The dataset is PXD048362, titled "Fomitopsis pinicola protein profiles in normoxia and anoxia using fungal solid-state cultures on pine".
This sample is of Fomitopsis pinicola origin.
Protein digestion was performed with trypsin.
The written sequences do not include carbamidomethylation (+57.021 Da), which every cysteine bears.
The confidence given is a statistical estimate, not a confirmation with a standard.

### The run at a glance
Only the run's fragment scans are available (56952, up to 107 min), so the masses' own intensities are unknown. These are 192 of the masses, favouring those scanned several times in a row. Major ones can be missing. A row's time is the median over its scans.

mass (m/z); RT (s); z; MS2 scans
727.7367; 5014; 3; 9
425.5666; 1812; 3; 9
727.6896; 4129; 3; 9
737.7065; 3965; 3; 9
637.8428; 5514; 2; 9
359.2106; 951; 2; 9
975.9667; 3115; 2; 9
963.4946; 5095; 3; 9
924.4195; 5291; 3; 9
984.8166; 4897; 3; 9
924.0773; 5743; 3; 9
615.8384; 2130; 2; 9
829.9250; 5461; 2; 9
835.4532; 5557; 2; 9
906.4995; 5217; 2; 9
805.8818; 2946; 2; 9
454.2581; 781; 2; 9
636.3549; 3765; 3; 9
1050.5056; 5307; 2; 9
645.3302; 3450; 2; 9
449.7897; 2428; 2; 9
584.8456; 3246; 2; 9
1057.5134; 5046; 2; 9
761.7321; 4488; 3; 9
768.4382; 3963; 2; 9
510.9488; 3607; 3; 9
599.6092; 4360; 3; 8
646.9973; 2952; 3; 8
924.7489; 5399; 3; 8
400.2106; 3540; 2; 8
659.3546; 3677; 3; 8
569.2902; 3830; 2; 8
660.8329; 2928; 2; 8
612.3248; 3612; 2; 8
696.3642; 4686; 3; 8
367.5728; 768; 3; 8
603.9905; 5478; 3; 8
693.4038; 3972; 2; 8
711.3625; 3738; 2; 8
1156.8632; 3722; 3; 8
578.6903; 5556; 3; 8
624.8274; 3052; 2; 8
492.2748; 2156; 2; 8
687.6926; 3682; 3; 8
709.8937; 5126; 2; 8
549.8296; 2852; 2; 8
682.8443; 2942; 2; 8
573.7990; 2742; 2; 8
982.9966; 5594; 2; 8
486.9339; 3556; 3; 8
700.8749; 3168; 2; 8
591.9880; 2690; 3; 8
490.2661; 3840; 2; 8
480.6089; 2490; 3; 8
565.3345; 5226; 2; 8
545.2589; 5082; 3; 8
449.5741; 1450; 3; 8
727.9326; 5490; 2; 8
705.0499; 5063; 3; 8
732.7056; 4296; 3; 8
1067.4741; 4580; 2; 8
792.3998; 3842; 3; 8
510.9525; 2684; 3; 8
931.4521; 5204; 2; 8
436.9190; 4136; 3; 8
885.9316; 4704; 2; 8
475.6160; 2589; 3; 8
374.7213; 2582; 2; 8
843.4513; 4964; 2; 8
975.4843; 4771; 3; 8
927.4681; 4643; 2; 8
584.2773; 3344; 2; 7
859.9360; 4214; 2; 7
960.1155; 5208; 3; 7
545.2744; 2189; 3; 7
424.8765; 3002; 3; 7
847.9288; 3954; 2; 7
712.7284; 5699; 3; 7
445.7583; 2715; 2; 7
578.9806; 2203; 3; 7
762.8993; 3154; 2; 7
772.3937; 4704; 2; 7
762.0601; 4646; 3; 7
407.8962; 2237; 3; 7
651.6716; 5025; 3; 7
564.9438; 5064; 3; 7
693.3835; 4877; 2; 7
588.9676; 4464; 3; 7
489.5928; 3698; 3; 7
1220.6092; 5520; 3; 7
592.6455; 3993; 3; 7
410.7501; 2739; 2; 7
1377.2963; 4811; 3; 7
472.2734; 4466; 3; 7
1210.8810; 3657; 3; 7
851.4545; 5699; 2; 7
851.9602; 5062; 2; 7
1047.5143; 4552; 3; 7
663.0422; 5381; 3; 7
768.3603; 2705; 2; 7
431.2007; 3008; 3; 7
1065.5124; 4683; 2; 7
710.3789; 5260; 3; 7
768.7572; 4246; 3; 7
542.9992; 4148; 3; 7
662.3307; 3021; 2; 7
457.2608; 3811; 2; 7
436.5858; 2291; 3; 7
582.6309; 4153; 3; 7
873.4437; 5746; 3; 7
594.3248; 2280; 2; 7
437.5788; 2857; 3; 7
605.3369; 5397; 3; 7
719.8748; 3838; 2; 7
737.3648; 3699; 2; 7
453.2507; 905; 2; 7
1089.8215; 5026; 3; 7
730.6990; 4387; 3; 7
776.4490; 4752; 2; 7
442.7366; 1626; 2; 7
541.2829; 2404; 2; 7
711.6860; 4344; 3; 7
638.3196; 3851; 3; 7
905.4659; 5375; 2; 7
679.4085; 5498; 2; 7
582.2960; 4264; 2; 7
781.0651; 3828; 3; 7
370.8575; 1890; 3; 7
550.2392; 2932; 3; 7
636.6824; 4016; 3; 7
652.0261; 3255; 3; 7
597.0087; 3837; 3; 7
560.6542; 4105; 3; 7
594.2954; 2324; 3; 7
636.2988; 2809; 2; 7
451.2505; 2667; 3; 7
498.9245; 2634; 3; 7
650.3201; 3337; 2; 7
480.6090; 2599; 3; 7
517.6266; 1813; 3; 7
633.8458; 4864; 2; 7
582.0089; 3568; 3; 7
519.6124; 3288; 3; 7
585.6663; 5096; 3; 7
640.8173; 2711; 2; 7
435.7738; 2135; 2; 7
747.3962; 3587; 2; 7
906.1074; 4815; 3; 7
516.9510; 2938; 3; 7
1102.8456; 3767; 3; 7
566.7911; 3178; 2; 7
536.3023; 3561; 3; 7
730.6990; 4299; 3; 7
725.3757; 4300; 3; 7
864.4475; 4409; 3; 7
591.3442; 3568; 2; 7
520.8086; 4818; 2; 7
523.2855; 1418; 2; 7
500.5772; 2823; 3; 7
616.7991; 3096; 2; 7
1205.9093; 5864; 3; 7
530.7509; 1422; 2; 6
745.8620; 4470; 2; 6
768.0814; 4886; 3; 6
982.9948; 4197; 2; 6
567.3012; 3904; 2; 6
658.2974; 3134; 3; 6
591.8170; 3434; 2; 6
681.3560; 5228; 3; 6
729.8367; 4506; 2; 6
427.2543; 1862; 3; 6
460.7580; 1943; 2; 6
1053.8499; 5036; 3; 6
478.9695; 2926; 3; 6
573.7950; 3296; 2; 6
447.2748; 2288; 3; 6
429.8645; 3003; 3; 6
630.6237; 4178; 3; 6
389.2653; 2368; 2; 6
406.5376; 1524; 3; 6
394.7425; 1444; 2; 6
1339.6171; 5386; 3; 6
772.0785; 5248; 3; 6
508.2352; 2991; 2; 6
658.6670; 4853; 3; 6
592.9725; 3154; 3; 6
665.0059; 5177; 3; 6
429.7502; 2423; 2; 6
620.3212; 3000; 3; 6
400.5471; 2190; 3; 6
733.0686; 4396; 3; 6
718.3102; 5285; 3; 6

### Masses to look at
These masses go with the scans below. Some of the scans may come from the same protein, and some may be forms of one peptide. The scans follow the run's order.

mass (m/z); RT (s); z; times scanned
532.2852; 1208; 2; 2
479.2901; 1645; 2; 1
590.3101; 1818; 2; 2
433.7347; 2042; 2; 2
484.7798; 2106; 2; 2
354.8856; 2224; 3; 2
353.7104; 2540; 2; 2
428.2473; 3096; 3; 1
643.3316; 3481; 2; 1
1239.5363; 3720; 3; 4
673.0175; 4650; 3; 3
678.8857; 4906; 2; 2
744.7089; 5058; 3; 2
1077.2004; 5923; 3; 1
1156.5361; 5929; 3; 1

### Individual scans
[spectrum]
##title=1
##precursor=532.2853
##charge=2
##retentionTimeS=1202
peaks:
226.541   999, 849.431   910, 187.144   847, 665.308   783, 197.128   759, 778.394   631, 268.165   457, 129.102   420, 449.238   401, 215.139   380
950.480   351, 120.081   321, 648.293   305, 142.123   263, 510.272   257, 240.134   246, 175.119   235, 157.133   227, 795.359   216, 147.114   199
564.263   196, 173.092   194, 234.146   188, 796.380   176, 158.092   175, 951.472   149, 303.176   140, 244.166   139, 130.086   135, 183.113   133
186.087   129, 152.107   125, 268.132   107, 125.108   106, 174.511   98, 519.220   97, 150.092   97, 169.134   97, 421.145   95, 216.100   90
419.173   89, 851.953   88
Top candidate: LTALTDSQSK (firm)
Protein: Adenosylhomocysteinase (FOMPIDRAFT_1024815, S8F8I7, Fomitopsis schrenkii)
Assigned peaks: 129.10 (y1-H2O), 130.09 (y1-NH3), 147.11 (y1), 173.09 (int. TA), 187.14 (a2), 197.13 (b2-H2O), 215.14 (b2), 216.10 (int. SQ), 234.15 (y2), 268.17 (b3-H2O), 449.24 (y4), 564.26 (y5), 665.31 (y6), 778.39 (y7), 849.43 (y8), 950.48 (y9)

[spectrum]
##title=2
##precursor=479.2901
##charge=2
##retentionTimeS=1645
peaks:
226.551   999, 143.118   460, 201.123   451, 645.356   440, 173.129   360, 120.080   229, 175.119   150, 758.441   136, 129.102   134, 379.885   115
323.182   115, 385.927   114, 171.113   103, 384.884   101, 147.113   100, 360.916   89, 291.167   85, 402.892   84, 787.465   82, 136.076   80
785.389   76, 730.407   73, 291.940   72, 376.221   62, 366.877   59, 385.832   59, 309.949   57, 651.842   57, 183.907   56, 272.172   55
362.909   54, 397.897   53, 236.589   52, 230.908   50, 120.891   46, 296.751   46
Top candidate: unknown

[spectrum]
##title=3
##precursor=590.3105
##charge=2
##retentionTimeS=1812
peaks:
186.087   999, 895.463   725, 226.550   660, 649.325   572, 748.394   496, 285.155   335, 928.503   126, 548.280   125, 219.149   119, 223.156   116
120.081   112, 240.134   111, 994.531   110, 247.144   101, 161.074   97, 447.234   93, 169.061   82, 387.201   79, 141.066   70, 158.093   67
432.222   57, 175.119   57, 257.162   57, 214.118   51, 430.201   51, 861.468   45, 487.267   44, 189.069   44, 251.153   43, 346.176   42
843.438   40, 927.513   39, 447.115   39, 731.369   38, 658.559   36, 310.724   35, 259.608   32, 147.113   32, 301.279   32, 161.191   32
Top candidate: ANVFVTTTGNR (firm)
Protein: Adenosylhomocysteinase (FOMPIDRAFT_1024815, S8F8I7, Fomitopsis schrenkii)
Assigned peaks: 120.08 (immonium F), 158.09 (a2), 169.06 (b2-NH3), 175.12 (y1), 186.09 (b2), 214.12 (int. NV), 219.15 (int. VF-CO), 247.14 (int. VF), 257.16 (a3), 285.16 (b3), 430.20 (y4-NH3), 432.22 (b4), 447.23 (y4), 548.28 (y5), 649.33 (y6), 731.37 (y7-NH3), 748.39 (y7), 895.46 (y8), 994.53 (y9)

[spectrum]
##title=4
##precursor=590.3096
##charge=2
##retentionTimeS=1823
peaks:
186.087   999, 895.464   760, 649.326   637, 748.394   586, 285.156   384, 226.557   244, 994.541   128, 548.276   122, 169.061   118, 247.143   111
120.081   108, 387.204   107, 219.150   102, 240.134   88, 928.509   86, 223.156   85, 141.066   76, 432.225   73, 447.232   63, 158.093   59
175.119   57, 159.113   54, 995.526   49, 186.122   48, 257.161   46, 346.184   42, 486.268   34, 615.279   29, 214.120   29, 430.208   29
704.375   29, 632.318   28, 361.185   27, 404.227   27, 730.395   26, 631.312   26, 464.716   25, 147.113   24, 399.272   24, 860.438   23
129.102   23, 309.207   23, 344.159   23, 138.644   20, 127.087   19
Same precursor as scan 3 and at about the same time. Shared peaks include scan 3's b4, y1, y4, y5, y6, y7, y8 and y9.
Top candidate: ANVFVTTTGNR (firm)
Protein: Adenosylhomocysteinase (FOMPIDRAFT_1024815, S8F8I7, Fomitopsis schrenkii)
Assigned peaks: 120.08 (immonium F), 158.09 (a2), 169.06 (b2-NH3), 175.12 (y1), 186.09 (b2), 186.12 (int. NV-CO), 214.12 (int. NV), 219.15 (int. VF-CO), 247.14 (int. VF), 257.16 (a3), 285.16 (b3), 346.18 (y3), 361.19 (int. NVF), 404.23 (a4), 430.21 (y4-NH3), 432.23 (b4), 447.23 (y4), 548.28 (y5), 631.31 (y6-H2O), 649.33 (y6), 748.39 (y7), 895.46 (y8), 994.54 (y9)

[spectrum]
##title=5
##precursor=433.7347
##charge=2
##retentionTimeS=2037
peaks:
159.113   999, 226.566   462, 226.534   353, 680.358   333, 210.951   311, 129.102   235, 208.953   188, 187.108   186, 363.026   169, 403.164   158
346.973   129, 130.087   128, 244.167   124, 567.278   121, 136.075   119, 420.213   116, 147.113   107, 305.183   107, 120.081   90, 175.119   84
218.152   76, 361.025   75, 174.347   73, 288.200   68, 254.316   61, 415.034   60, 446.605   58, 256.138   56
Top candidate: SVLFDSAK (firm)
Protein: Xylose isomerase-like TIM barrel domain-containing protein (FOMPIDRAFT_1039998, S8EI03, Fomitopsis schrenkii)
Assigned peaks: 120.08 (immonium F), 129.10 (y1-H2O), 130.09 (y1-NH3), 147.11 (y1), 159.11 (a2), 187.11 (b2), 218.15 (y2), 305.18 (y3), 420.21 (y4), 567.28 (y5), 680.36 (y6)

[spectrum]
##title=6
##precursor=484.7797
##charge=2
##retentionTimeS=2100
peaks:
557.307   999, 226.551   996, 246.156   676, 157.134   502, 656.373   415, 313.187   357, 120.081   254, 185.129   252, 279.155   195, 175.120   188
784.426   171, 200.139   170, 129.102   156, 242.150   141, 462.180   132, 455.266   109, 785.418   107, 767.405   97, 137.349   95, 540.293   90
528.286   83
Top candidate: ALQVPVDAR (firm)
Protein: Xylose isomerase-like TIM barrel domain-containing protein (FOMPIDRAFT_1039998, S8EI03, Fomitopsis schrenkii)
Assigned peaks: 157.13 (a2), 175.12 (y1), 185.13 (b2), 242.15 (int. LQ), 246.16 (y2), 279.16 (y5^2), 313.19 (b3), 557.31 (y5), 656.37 (y6), 767.41 (y7-NH3), 784.43 (y7)

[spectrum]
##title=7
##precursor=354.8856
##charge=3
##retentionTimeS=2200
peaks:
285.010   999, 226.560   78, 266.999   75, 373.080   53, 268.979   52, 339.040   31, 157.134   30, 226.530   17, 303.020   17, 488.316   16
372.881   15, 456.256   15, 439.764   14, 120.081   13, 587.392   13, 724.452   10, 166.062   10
Top candidate: ALGPHVLSIR (good)
Protein: Diphthine--ammonia ligase (FOMPIDRAFT_49117, S8EHP2, Fomitopsis schrenkii)
Assigned peaks: 157.13 (a2), 439.76 (y8^2), 488.32 (y4), 587.39 (y5), 724.45 (y6)

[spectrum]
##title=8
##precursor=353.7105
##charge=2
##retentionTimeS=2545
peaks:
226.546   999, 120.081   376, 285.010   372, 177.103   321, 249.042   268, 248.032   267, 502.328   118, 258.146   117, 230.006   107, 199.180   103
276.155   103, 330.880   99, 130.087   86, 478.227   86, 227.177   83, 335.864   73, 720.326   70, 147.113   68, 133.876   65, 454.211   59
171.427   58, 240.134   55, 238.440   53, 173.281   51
Top candidate: unidentified

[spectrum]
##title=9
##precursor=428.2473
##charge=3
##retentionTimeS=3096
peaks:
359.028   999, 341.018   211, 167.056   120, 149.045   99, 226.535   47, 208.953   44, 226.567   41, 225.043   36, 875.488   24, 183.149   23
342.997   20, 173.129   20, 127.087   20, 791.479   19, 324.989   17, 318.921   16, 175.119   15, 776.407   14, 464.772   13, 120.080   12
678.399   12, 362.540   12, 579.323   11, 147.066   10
Top candidate: GPSIHLVQYLR (good)
Protein: Xylose isomerase-like TIM barrel domain-containing protein (FOMPIDRAFT_1039998, S8EI03, Fomitopsis schrenkii)
Assigned peaks: 127.09 (a2), 175.12 (y1), 464.77 (y7^2), 579.32 (y4), 678.40 (y5), 791.48 (y6)

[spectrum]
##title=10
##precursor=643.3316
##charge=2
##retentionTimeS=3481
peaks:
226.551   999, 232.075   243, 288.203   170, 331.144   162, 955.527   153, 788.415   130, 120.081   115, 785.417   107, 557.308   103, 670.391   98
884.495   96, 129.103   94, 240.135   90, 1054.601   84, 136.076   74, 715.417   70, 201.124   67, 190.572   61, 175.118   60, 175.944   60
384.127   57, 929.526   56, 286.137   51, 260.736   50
Top candidate: ACVAVDLPGDIR (firm)
Protein: Diphthine--ammonia ligase (FOMPIDRAFT_49117, S8EHP2, Fomitopsis schrenkii)
Assigned peaks: 175.12 (y1), 232.08 (b2), 288.20 (y2), 331.14 (b3), 557.31 (y5), 670.39 (y6), 785.42 (y7), 884.50 (y8), 955.53 (y9), 1054.60 (y10)

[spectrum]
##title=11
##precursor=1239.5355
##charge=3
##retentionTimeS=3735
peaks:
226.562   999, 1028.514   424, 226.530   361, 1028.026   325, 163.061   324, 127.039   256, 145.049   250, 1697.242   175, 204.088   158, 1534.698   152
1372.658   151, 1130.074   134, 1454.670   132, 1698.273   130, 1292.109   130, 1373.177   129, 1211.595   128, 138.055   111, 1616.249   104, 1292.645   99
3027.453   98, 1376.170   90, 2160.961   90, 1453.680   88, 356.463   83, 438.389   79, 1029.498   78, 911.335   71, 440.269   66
Top candidate: unidentified

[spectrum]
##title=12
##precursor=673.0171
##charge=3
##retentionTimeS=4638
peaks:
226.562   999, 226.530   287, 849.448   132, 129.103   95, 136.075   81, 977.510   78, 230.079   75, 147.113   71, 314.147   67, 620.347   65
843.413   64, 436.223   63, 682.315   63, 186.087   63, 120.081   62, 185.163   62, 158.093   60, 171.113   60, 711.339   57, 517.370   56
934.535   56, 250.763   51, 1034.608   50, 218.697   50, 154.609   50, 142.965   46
Top candidate: NAQVDATVAAVQTQALASMK (good)
Protein: Peptidase S28 (FOMPIDRAFT_1024511, S8E205, Fomitopsis schrenkii)
Assigned peaks: 129.10 (y1-H2O), 147.11 (y1), 158.09 (a2), 186.09 (b2), 314.15 (b3), 436.22 (y4), 620.35 (y6), 682.32 (b7-H2O), 849.45 (y8), 977.51 (y9)

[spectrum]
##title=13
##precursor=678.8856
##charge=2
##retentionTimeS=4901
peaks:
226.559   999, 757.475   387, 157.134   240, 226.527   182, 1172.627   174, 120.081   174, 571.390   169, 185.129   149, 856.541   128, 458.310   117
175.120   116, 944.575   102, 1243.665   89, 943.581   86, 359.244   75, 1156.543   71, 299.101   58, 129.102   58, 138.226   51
Top candidate: LADNSVWLVIAR (firm)
Protein: Cytochrome P450 (FOMPIDRAFT_82108, S8FTT2, Fomitopsis schrenkii)
Assigned peaks: 157.13 (a2), 175.12 (y1), 185.13 (b2), 359.24 (y3), 458.31 (y4), 571.39 (y5), 757.48 (y6), 856.54 (y7), 943.58 (y8), 1172.63 (y10), 1243.67 (y11)

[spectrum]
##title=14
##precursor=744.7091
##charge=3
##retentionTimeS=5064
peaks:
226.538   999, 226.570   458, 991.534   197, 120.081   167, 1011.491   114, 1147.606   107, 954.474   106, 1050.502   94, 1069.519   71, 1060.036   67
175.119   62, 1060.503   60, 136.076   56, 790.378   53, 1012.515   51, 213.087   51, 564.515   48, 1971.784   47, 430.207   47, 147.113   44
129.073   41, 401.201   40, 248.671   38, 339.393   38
Top candidate: LPDFDDRPQLPYVECVLR (tentative)
Protein: Cytochrome P450 (FOMPIDRAFT_82108, S8FTT2, Fomitopsis schrenkii), if the peptide is right
Assigned peaks: 120.08 (immonium F), 136.08 (immonium Y), 175.12 (y1), 430.21 (b7^2), 1011.49 (y16^2), 1060.04 (y17^2)

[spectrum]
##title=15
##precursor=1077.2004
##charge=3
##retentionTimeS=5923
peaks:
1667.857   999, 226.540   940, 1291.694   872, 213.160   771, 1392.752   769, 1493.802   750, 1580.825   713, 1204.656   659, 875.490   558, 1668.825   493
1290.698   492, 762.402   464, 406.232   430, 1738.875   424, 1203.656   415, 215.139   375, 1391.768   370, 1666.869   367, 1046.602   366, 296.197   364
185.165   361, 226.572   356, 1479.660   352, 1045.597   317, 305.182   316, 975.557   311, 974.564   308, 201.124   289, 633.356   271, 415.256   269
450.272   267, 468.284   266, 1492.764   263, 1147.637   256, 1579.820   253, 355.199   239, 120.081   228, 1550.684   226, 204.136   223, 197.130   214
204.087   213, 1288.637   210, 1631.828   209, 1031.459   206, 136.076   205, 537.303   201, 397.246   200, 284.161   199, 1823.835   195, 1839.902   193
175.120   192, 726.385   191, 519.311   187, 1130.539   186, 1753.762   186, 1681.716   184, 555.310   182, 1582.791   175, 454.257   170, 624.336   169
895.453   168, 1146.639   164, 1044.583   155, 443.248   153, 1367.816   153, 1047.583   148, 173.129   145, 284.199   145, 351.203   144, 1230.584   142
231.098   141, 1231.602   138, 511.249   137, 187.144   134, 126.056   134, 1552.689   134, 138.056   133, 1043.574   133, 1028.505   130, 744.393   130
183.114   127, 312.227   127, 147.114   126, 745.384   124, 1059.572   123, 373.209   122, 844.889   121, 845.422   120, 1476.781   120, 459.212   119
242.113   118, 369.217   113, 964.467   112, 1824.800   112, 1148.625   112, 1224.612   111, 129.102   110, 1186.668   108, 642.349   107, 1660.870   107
Top candidate: VLVTEIDPINALQAAMAGYEVTTMEDAAHR (good)
Protein: Adenosylhomocysteinase (FOMPIDRAFT_1024815, S8F8I7, Fomitopsis schrenkii)
Assigned peaks: 136.08 (immonium Y), 175.12 (y1), 185.17 (a2), 213.16 (b2), 312.23 (b3), 454.26 (y4), 1031.46 (y9), 1130.54 (y10), 1147.64 (b11-H2O), 1148.63 (b11-NH3), 1230.58 (y23^2), 1479.66 (y13), 1550.68 (y14), 1681.72 (y15), 1823.84 (y17)
Probable second peptide in the scan: LTVTASSTTSGTAVIENLTTGK/2 at m/z 1076.57, with 147.11 (y1), 204.14 (y2), 215.14 (b2), 305.18 (y3), 406.23 (y4), 415.26 (b4), 519.31 (y5), 633.36 (y6), 762.40 (y7), 875.49 (y8), 1045.60 (y10), 1146.64 (y11), 1203.66 (y12), 1290.70 (y13), 1579.82 (y16)

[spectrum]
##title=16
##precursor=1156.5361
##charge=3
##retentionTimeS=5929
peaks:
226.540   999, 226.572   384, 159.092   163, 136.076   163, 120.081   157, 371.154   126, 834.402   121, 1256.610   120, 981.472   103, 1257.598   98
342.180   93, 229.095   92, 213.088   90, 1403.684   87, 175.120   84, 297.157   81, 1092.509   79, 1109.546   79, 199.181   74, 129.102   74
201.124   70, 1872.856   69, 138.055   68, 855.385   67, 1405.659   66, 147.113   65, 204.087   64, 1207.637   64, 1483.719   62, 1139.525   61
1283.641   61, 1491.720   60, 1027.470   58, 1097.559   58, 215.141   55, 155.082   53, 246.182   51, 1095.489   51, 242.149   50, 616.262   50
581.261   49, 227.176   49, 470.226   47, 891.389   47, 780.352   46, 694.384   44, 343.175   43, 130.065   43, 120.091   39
Top candidate: NNLWDWQSLQPDVGPDAQFFQFCDALEVK (good)
Protein: Peptidase S28 (FOMPIDRAFT_1024511, S8E205, Fomitopsis schrenkii)
Assigned peaks: 120.08 (immonium F), 129.10 (y1-H2O), 147.11 (y1), 159.09 (immonium W), 229.10 (b2), 246.18 (y2), 342.18 (b3), 581.26 (int. PDVGPD), 834.40 (y7), 981.47 (y8), 1092.51 (y9-NH3), 1109.55 (y9), 1139.53 (b9-H2O), 1256.61 (y10), 1403.68 (y11)

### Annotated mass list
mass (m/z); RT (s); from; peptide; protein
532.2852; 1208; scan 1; LTALTDSQSK; Adenosylhomocysteinase (S8F8I7)
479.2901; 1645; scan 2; unknown; -
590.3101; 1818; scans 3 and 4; ANVFVTTTGNR; Adenosylhomocysteinase (S8F8I7)
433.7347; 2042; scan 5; SVLFDSAK; Xylose isomerase-like TIM barrel domain-containing protein (S8EI03)
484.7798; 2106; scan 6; ALQVPVDAR; Xylose isomerase-like TIM barrel domain-containing protein (S8EI03)
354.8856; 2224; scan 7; ALGPHVLSIR; Diphthine--ammonia ligase (S8EHP2)
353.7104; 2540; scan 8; unknown; -
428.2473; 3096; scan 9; GPSIHLVQYLR; Xylose isomerase-like TIM barrel domain-containing protein (S8EI03)
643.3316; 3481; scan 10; ACVAVDLPGDIR; Diphthine--ammonia ligase (S8EHP2)
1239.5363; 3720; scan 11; unknown; -
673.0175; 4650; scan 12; NAQVDATVAAVQTQALASMK; Peptidase S28 (S8E205)
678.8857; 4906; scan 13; LADNSVWLVIAR; Cytochrome P450 (S8FTT2)
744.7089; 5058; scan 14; LPDFDDRPQLPYVECVLR (uncertain); Cytochrome P450 (S8FTT2), if the peptide is right
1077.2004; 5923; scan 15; VLVTEIDPINALQAAMAGYEVTTMEDAAHR; Adenosylhomocysteinase (S8F8I7)
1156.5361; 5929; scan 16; NNLWDWQSLQPDVGPDAQFFQFCDALEVK; Peptidase S28 (S8E205)

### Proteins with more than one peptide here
- Scans 1, 3, 4 and 15: 3 peptides of Adenosylhomocysteinase (FOMPIDRAFT_1024815, S8F8I7, Fomitopsis schrenkii). These scans cover residues 237-277 and 404-413 of its 430 residues.
- Scans 5, 6 and 9: 3 peptides of Xylose isomerase-like TIM barrel domain-containing protein (FOMPIDRAFT_1039998, S8EI03, Fomitopsis schrenkii). These scans cover residues 9-19, 41-49 and 120-127 of its 354 residues.
- Scans 7 and 10: 2 peptides of Diphthine--ammonia ligase (FOMPIDRAFT_49117, S8EHP2, Fomitopsis schrenkii). These scans cover residues 322-333 and 553-562 of its 632 residues.
- Scans 12 and 16: 2 peptides of Peptidase S28 (FOMPIDRAFT_1024511, S8E205, Fomitopsis schrenkii). These scans cover residues 289-317 and 495-514 of its 526 residues.